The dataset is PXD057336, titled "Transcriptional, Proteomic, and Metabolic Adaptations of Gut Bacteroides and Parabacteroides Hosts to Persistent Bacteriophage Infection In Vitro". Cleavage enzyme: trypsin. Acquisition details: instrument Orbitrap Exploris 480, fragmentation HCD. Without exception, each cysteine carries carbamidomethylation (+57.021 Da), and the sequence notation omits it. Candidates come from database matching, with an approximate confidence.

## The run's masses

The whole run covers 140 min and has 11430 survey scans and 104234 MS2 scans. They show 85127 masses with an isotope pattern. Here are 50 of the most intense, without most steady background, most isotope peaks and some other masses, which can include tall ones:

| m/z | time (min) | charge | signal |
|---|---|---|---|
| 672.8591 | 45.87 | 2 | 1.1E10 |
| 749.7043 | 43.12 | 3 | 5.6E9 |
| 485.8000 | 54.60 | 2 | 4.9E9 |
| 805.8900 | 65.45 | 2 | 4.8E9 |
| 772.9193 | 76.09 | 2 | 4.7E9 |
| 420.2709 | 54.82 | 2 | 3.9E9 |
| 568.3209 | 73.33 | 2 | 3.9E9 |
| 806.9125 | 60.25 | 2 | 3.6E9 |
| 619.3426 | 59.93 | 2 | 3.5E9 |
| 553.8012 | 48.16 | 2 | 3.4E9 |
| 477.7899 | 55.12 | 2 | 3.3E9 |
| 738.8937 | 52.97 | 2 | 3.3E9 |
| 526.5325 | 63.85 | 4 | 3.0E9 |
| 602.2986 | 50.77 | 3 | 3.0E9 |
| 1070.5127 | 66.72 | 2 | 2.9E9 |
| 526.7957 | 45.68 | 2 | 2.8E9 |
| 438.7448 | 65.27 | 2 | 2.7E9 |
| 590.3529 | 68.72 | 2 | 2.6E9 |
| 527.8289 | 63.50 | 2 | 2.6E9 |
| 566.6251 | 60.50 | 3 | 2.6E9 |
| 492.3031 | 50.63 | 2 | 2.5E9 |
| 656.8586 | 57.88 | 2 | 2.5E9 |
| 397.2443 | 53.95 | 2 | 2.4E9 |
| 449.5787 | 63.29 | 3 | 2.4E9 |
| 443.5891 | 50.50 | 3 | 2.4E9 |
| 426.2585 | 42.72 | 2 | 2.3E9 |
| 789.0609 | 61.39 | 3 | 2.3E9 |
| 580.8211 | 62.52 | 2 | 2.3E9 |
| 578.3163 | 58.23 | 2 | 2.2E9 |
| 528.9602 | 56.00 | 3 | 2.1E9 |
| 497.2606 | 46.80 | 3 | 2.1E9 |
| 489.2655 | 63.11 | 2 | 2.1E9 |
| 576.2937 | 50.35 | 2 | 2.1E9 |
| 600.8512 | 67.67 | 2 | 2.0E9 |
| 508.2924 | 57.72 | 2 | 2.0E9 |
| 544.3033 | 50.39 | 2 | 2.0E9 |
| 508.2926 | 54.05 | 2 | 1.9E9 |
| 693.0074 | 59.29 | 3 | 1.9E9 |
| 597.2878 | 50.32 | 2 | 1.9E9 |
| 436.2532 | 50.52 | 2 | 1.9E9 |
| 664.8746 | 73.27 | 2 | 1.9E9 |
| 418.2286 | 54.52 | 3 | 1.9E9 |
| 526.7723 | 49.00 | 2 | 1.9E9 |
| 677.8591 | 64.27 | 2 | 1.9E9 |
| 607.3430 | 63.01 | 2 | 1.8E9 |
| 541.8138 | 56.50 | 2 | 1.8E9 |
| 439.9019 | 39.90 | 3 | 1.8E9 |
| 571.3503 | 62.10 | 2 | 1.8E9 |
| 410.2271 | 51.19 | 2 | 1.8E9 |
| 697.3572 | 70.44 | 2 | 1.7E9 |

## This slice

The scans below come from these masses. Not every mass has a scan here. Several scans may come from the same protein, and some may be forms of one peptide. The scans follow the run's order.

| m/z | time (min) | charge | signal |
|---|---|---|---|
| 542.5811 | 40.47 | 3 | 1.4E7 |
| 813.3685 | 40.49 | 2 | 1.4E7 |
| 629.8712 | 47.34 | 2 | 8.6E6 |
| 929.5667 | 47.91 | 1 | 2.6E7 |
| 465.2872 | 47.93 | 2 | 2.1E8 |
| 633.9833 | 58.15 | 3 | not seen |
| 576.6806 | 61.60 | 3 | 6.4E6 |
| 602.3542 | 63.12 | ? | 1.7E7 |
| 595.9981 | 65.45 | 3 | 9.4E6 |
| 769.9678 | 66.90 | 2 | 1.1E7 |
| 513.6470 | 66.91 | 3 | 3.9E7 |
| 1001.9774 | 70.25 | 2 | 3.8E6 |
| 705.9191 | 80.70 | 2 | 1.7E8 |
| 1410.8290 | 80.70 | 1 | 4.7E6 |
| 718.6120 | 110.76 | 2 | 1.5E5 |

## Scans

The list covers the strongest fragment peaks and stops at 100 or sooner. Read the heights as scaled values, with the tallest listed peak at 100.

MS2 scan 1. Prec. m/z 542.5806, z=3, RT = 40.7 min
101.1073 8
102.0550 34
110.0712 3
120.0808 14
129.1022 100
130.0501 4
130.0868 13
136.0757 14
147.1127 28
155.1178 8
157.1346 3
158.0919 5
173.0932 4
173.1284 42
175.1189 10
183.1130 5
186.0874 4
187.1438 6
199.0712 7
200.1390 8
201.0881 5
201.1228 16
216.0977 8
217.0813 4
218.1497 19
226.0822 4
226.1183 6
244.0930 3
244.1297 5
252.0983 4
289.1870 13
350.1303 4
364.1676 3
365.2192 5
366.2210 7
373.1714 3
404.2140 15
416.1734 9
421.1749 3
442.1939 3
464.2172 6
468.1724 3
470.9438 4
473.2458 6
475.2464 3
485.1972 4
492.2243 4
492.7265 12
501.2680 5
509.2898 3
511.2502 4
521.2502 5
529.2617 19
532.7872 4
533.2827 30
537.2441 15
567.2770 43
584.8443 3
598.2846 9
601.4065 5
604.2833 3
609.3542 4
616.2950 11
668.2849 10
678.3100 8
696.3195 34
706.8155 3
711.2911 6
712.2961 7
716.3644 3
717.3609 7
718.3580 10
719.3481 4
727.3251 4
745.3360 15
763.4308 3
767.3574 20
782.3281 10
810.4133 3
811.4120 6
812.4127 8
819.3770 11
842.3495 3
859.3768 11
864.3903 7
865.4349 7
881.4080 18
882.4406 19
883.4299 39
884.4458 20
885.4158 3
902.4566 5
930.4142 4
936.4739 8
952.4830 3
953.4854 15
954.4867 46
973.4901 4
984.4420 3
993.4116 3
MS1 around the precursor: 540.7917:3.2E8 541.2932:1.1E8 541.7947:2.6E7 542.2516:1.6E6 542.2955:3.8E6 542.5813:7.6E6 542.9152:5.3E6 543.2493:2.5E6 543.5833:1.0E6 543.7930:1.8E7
ID: DKGDLSENAEYDAAK, 99%
Identified fragments:
147.1127	y1
218.1497	y2
289.1870	y3
404.2140	y4
567.2770	y5
696.3195	y6
767.3574	y7
881.4080	y8
244.1297	b2
416.1734	b4
529.2617	b5
616.2950	b6
745.3360	b7
373.1714	b7^2+
859.3768	b8
930.4142	b9
129.1022	y1-18
130.0868	y1-17
200.1390	y2-18
201.1228	y2-17
678.3100	y6-18
993.4116	y9-17
226.1183	b2-18
511.2502	b5-18
598.2846	b6-18
727.3251	b7-18
364.1676	b7-18^2+
842.3495	b8-17
501.2680	a5
421.1749	int. YDAA
101.1073	imm. K
102.0550	imm. E
136.0757	imm. Y

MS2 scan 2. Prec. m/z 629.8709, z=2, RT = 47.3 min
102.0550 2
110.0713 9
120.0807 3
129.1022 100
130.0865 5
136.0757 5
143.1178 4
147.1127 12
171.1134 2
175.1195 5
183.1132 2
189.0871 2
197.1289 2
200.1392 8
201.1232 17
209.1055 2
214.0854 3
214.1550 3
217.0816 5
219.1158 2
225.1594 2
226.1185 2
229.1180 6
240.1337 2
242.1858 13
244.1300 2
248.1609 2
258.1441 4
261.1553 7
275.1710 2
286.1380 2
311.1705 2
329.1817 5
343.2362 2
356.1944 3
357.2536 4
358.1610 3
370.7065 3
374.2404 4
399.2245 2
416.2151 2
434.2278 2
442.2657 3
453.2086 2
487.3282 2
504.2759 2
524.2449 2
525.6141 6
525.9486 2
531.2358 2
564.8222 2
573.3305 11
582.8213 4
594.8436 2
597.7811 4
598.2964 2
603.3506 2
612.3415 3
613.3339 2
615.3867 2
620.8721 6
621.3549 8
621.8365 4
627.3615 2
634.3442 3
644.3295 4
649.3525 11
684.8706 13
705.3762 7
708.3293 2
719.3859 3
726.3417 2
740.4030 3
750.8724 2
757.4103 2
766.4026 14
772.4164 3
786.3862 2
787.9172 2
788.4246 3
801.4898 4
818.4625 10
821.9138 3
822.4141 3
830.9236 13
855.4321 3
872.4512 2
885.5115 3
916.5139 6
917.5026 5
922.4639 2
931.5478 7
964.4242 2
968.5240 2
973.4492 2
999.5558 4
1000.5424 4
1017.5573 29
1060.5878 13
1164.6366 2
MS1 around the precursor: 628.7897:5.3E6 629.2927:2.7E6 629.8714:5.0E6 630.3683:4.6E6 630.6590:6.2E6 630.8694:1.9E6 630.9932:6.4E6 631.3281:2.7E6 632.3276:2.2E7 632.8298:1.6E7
ID: LKTDSVQILNK, 99%
Identified fragments:
147.1127	y1
261.1553	y2
374.2404	y3
487.3282	y4
615.3867	y5
801.4898	y7
916.5139	y8
1017.5573	y9
573.3305	y10^2+
242.1858	b2
343.2362	b3
772.4164	b7
885.5115	b8
129.1022	y1-18
130.0865	y1-17
244.1300	y2-17
999.5558	y9-18
1000.5424	y9-17
564.8222	y10-17^2+
225.1594	b2-17
620.8721	precursor-18^2+
621.3549	precursor-17^2+
Probably mixed in: SEVHATTPVLDHVNAATK/3 at m/z 630.66, with b2 217.0816, y2 248.1609, b4 453.2086, y5 504.2759, b5 524.2449, y6 603.3506, b7 726.3417, y7 740.4030, y8 855.4321, b9 922.4639, y9 968.5240, y11 1164.6366

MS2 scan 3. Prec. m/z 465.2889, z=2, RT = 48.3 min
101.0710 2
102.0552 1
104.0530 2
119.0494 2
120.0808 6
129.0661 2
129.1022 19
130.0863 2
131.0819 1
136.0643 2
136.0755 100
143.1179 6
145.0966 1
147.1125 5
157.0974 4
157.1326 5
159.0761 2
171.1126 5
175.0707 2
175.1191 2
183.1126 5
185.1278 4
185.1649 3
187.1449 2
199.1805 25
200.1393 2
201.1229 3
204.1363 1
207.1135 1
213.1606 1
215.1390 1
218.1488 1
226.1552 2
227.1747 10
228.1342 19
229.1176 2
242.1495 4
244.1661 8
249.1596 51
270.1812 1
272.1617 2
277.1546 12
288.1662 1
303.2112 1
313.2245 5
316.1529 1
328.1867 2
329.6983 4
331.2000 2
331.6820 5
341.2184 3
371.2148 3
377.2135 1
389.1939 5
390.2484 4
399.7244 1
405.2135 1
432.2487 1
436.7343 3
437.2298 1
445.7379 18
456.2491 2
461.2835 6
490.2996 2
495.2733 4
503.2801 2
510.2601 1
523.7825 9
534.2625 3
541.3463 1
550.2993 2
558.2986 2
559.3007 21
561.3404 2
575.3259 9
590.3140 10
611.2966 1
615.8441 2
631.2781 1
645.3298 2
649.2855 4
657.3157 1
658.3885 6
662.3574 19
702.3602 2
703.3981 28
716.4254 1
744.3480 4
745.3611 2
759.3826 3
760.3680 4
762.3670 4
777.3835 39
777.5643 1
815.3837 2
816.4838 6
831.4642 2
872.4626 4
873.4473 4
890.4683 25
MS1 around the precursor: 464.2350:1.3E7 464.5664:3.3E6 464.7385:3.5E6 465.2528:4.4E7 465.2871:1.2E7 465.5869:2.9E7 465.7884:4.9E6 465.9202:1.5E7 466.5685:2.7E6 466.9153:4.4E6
ID: IIISATSPK, 99%
Identified fragments:
147.1125	y1
244.1661	y2
331.2000	y3
432.2487	y4
503.2801	y5
590.3140	y6
703.3981	y7
816.4838	y8
227.1747	b2
129.1022	y1-18
130.0863	y1-17
226.1552	y2-18
199.1805	a2
Probably mixed in: YLAGVLDSNASRK/3 at m/z 465.26, with b2 277.1546, y2 303.2112, y3 390.2484, b4 405.2135, y4 461.2835, y5 575.3259, y6 662.3574, y7 777.3835, y8 890.4683

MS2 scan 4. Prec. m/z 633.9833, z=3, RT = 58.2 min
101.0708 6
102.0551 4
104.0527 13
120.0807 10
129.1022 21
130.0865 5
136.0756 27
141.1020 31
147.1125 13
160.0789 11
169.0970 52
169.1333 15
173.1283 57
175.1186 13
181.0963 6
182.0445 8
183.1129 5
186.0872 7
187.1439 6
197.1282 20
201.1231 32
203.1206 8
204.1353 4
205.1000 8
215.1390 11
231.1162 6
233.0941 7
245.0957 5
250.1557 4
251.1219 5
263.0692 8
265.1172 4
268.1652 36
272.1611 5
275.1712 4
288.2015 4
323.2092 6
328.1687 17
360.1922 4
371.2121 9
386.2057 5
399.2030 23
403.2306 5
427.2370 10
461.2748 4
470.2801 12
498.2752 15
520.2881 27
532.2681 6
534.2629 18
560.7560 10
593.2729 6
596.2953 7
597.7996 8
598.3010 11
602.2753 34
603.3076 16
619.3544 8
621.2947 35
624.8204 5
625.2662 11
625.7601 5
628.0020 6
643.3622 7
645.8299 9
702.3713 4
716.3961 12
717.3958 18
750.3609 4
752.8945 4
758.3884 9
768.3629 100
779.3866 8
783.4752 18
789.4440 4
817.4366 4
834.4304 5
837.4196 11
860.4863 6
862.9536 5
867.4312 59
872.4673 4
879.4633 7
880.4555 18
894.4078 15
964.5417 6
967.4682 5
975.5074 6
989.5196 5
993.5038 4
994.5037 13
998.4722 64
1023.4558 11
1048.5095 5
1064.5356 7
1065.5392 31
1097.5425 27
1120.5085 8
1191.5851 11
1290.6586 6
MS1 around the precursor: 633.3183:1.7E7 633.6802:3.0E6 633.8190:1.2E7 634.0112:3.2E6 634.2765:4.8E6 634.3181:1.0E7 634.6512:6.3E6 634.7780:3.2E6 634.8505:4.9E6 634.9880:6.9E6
ID: MTYTIVSESEANLKEGK, 90%
Identified fragments:
147.1125	y1
204.1353	y2
461.2748	y4
975.5074	y9
1191.5851	y11
596.2953	y11^2+
1290.6586	y12
645.8299	y12^2+
702.3713	y13^2+
752.8945	y14^2+
834.4304	y15^2+
233.0941	b2
129.1022	y1-18
130.0865	y1-17
371.2121	y7-18^2+
205.1000	a2
102.0551	imm. E
104.0527	imm. M
136.0756	imm. Y
Probably mixed in: APVMVFSGTNSR/2 at m/z 633.32, with b2 169.0970, y1 175.1186, b3 268.1652, b4 399.2030, b5 498.2752, y5 534.2629, y6 621.2947, y7 768.3629, y8 867.4312, y9 998.4722, y10 1097.5425

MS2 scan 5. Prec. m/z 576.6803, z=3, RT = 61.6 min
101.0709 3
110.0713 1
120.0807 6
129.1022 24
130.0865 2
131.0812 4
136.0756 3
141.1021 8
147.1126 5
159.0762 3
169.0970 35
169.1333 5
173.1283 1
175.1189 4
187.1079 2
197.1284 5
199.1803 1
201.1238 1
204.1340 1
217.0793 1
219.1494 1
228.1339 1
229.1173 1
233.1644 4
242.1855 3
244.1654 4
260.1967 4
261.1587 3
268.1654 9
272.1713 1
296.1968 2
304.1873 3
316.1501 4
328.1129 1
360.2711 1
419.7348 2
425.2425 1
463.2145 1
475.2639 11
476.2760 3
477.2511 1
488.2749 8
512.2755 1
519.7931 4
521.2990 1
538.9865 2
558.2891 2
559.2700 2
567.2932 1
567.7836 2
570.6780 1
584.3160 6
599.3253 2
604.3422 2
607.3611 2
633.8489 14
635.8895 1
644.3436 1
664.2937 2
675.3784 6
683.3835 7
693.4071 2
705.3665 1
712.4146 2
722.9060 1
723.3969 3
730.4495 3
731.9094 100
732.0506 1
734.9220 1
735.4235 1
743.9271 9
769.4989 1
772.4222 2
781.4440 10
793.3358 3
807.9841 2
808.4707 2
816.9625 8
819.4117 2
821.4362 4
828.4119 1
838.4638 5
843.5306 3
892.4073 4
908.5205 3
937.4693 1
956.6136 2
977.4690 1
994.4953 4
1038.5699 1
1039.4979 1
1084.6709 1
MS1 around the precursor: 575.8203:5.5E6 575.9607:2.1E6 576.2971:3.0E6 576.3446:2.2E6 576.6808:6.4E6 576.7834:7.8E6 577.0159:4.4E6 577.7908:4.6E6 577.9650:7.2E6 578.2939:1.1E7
Compared with scan 2, the neutral mass is about 469.29 Da heavier. Recurring here: that scan's b2, b7 and y1. Shifted by that mass: scan 2's y2 to 730.4495 (y6 here), y3 to 843.5306 (y7 here), y4 to 956.6136 (y8 here), y5 to 1084.6709 (y9 here).
ID: LKTDSVQILNKVELK, 90%
Identified fragments:
147.1126	y1
260.1967	y2
730.4495	y6
843.5306	y7
956.6136	y8
1084.6709	y9
635.8895	y11^2+
693.4071	y12^2+
743.9271	y13^2+
538.9865	y14^3+
242.1855	b2
772.4222	b7
734.9220	b13^2+
129.1022	y1-18
130.0865	y1-17
570.6780	precursor-18^3+
101.0709	imm. Q
735.4235	b13^2+ M+1

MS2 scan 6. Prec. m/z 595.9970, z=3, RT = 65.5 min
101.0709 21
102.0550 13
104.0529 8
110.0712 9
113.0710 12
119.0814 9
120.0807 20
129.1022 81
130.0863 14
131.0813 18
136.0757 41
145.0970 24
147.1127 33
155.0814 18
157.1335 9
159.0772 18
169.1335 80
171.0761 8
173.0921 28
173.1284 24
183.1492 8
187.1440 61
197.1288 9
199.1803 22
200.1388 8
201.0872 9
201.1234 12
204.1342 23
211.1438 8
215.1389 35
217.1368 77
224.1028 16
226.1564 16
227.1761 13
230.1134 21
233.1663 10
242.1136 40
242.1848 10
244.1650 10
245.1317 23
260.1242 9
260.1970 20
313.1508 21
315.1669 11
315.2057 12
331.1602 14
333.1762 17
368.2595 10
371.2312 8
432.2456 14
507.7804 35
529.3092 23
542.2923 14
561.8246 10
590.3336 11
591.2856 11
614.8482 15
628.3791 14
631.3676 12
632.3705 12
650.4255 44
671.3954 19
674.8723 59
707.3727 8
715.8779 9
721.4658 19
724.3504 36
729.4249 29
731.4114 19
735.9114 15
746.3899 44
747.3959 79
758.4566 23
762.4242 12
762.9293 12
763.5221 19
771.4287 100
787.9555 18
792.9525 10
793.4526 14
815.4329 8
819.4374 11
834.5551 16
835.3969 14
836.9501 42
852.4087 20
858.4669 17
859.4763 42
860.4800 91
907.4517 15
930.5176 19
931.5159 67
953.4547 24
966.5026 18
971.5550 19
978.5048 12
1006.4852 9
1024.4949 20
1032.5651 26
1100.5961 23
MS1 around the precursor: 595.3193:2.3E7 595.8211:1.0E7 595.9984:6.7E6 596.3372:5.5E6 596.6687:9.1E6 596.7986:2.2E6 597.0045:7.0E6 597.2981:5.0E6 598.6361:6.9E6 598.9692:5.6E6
ID: LMAELKELETVERPK, 99%
Identified fragments:
147.1127	y1
244.1650	y2
529.3092	y4
628.3791	y5
729.4249	y6
858.4669	y7
971.5550	y8
1100.5961	y9
614.8482	y10^2+
671.3954	y11^2+
735.9114	y12^2+
771.4287	y13^2+
836.9501	y14^2+
245.1317	b2
815.4329	b7
129.1022	y1-18
130.0863	y1-17
226.1564	y2-18
542.2923	y9-17^2+
762.4242	y13-18^2+
217.1368	a2
371.2312	int. ELK
102.0550	imm. E
104.0529	imm. M
762.9293	y13-18^2+ M+1
Probably mixed in: LPKPTLIATQEYVEGK/3 at m/z 596.34, with y2 204.1342, b2 211.1438, y3 333.1762, y4 432.2456, b6 650.4255, y6 724.3504, y7 852.4087, y8 953.4547, y9 1024.4949

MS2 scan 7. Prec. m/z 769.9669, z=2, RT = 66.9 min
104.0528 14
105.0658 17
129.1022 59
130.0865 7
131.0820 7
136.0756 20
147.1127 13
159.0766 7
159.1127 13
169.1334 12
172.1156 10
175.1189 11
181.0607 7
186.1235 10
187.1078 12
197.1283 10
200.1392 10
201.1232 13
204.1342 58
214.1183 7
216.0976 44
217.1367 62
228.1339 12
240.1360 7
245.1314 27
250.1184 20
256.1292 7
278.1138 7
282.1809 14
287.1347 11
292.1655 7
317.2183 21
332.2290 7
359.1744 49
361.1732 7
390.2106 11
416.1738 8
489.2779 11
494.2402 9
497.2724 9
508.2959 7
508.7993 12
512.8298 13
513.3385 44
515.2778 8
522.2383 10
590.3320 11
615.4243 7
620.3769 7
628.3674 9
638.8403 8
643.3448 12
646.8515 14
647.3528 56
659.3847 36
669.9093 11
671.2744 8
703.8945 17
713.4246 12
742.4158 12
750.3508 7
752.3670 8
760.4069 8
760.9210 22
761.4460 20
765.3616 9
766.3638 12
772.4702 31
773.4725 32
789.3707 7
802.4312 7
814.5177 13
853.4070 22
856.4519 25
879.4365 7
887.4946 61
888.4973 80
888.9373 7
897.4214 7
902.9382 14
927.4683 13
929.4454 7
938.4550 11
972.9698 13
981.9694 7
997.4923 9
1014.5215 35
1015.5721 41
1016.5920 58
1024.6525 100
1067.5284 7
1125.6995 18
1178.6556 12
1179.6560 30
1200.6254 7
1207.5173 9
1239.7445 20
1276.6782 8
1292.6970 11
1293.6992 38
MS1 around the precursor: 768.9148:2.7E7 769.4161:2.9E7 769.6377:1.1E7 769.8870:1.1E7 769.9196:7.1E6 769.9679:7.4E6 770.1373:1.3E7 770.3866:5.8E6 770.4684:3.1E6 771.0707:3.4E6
ID: ISVNTPIAQGLLGKK, 95%
Identified fragments:
147.1127	y1
332.2290	y3
615.4243	y6
814.5177	y8
1024.6525	y10
512.8298	y10^2+
1125.6995	y11
1239.7445	y12
620.3769	y12^2+
669.9093	y13^2+
713.4246	y14^2+
201.1232	b2
515.2778	b5
129.1022	y1-18
130.0865	y1-17
282.1809	b3-18
497.2724	b5-18
Probably mixed in: MINYKDLGLVNTR/2 at m/z 768.91, with y1 175.1189, b2 245.1314, b3 359.1744, y3 390.2106, y4 489.2779, b4 522.2383, y6 659.3847, b6 765.3616, y7 772.4702, y8 887.4946, y10 1178.6556, y11 1292.6970

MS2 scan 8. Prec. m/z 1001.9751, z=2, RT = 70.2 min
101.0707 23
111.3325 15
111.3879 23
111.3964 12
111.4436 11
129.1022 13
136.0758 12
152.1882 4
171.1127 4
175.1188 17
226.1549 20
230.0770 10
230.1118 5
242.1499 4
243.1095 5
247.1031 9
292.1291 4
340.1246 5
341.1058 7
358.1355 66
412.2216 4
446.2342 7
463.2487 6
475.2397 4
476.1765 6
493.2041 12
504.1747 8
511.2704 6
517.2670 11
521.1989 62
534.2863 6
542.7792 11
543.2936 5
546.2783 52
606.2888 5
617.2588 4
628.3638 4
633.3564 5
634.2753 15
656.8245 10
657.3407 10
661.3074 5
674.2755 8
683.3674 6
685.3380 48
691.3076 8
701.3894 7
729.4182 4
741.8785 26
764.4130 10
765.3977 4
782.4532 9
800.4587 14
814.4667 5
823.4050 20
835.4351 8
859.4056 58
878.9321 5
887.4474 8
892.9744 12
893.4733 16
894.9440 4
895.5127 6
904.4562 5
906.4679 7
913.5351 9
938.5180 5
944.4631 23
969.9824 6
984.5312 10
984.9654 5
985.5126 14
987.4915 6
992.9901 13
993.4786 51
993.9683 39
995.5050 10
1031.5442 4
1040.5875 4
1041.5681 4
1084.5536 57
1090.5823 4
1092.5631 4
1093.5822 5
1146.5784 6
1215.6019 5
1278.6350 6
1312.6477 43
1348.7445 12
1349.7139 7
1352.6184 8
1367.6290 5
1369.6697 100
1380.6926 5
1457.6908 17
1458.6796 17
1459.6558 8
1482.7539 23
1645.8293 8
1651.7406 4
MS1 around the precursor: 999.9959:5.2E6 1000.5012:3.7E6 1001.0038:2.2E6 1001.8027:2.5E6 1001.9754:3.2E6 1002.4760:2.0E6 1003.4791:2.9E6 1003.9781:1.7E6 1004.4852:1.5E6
ID: DNQYIGPMPKPTDAWNR, 99%
Identified fragments:
175.1188	y1
475.2397	y3
546.2783	y4
661.3074	y5
859.4056	y7
987.4915	y8
1084.5536	y9
542.7792	y9^2+
1215.6019	y10
1312.6477	y11
656.8245	y11^2+
1369.6697	y12
685.3380	y12^2+
1482.7539	y13
741.8785	y13^2+
1645.8293	y14
823.4050	y14^2+
887.4474	y15^2+
944.4631	y16^2+
230.0770	b2
358.1355	b3
521.1989	b4
691.3076	b6
878.9321	y15-17^2+
340.1246	b3-18
341.1058	b3-17
504.1747	b4-17
617.2588	b5-17
674.2755	b6-17
493.2041	a4
171.1127	int. IG
226.1549	int. PK
243.1095	int. NQ
292.1291	int. QY
101.0707	imm. Q
136.0758	imm. Y

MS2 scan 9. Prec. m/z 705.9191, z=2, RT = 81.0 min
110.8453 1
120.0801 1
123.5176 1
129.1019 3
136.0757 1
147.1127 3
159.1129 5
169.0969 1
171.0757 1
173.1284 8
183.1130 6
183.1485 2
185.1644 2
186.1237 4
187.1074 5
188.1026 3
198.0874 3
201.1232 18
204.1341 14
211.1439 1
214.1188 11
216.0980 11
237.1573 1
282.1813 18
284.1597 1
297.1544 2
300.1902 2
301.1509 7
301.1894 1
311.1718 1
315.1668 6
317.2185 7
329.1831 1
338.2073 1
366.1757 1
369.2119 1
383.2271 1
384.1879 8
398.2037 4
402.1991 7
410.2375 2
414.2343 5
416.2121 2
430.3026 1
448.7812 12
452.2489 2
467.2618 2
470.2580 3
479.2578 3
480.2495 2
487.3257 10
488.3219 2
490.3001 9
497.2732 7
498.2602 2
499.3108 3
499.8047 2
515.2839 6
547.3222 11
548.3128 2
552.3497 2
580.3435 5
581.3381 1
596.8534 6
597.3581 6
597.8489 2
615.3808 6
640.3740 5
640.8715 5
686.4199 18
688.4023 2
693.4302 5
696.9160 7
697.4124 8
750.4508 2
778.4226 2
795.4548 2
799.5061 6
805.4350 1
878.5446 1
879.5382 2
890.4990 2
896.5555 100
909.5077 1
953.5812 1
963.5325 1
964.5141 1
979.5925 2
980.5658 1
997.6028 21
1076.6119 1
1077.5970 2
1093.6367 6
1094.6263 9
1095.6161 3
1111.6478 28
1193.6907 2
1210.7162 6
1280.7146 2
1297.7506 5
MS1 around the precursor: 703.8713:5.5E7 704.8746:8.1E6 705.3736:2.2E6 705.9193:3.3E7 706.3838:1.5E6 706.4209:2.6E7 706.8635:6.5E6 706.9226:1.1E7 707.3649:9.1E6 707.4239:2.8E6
Relative to scan 7, the neutral mass is about 128.10 Da lighter. Recurring here: that scan's b2, b5 and y1. Moved by the same mass, divided by the ion's charge: scan 7's y3 to 204.1341 (y2 here), y6 to 487.3257 (y5 here), y8 to 686.4199 (y7 here), y10 to 896.5555 (y9 here), y10^2+ to 448.7812 (y9^2+ here).
ID: ISVNTPIAQGLLGK, 99%
Identified fragments:
147.1127	y1
204.1341	y2
317.2185	y3
430.3026	y4
487.3257	y5
615.3808	y6
686.4199	y7
799.5061	y8
896.5555	y9
448.7812	y9^2+
997.6028	y10
499.3108	y10^2+
1111.6478	y11
1210.7162	y12
1297.7506	y13
201.1232	b2
300.1902	b3
414.2343	b4
515.2839	b5
1094.6263	b11
129.1019	y1-18
186.1237	y2-18
187.1074	y2-17
879.5382	y9-17
979.5925	y10-18
490.3001	y10-18^2+
1093.6367	y11-18
547.3222	y11-18^2+
1193.6907	y12-17
596.8534	y12-18^2+
1280.7146	y13-17
640.3740	y13-18^2+
640.8715	y13-17^2+
183.1130	b2-18
282.1813	b3-18
497.2732	b5-18
498.2602	b5-17
963.5325	b10-18
964.5141	b10-17
1076.6119	b11-18
1077.5970	b11-17
173.1284	a2
696.9160	precursor-18^2+
697.4124	precursor-17^2+
183.1485	int. PI-28
188.1026	int. NT-28
198.0874	int. NT-18
211.1439	int. PI
214.1188	int. VN
216.0980	int. NT
297.1544	int. VNT-18
301.1509	int. SVN
315.1668	int. VNT
383.2271	int. TPIA
402.1991	int. SVNT
410.2375	int. PIAQ
467.2618	int. PIAQG
580.3435	int. PIAQGL
597.3581	y12-18^2+ M+1

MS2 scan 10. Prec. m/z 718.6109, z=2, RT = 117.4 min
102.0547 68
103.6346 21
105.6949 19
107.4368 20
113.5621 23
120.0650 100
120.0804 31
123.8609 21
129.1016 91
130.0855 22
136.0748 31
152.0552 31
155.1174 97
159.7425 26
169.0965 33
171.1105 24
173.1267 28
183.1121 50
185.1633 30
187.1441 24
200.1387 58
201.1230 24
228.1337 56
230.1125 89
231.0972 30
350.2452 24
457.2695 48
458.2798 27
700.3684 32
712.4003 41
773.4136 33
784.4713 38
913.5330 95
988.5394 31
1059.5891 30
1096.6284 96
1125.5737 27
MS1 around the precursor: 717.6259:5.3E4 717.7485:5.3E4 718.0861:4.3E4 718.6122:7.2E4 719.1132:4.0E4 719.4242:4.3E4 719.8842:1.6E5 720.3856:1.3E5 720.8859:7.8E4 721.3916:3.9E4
ID: not identified

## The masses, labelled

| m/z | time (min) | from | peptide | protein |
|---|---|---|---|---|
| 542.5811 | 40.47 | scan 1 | DKGDLSENAEYDAAK | greA |
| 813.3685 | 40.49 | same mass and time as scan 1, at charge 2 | DKGDLSENAEYDAAK | greA |
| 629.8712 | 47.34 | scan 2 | LKTDSVQILNK | greA |
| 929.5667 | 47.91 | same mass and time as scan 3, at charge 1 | IIISATSPK | Calx-beta domain-containing protein (A0A415NCM1) |
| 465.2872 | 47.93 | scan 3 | IIISATSPK | Calx-beta domain-containing protein (A0A415NCM1) |
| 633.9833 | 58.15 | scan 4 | MTYTIVSESEANLKEGK | greA |
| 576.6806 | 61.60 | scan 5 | LKTDSVQILNKVELK | greA |
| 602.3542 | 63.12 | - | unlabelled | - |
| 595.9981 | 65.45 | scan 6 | LMAELKELETVERPK | greA |
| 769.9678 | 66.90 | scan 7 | ISVNTPIAQGLLGKK | greA |
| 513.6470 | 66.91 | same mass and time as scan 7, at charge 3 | ISVNTPIAQGLLGKK | greA |
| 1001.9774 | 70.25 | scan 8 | DNQYIGPMPKPTDAWNR | Calx-beta domain-containing protein (A0A415NCM1) |
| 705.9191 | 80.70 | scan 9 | ISVNTPIAQGLLGK | greA |
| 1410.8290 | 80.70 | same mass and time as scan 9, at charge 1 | ISVNTPIAQGLLGK | greA |
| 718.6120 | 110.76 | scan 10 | unlabelled | - |

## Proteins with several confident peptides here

- Scans 1, 2, 4, 5, 6, 7 and 9: 7 peptides of Transcription elongation factor GreA (greA, Q8A4N4, Bacteroides thetaiotaomicron). These scans cover residues 12-26, 36-50, 78-92 and 100-131 of its 154 residues.
- Scans 3 and 8: 2 peptides of Calx-beta domain-containing protein (DWZ95_06060, A0A415NCM1, Bacteroides intestinalis). These scans cover residues 124-132 and 216-232 of its 294 residues.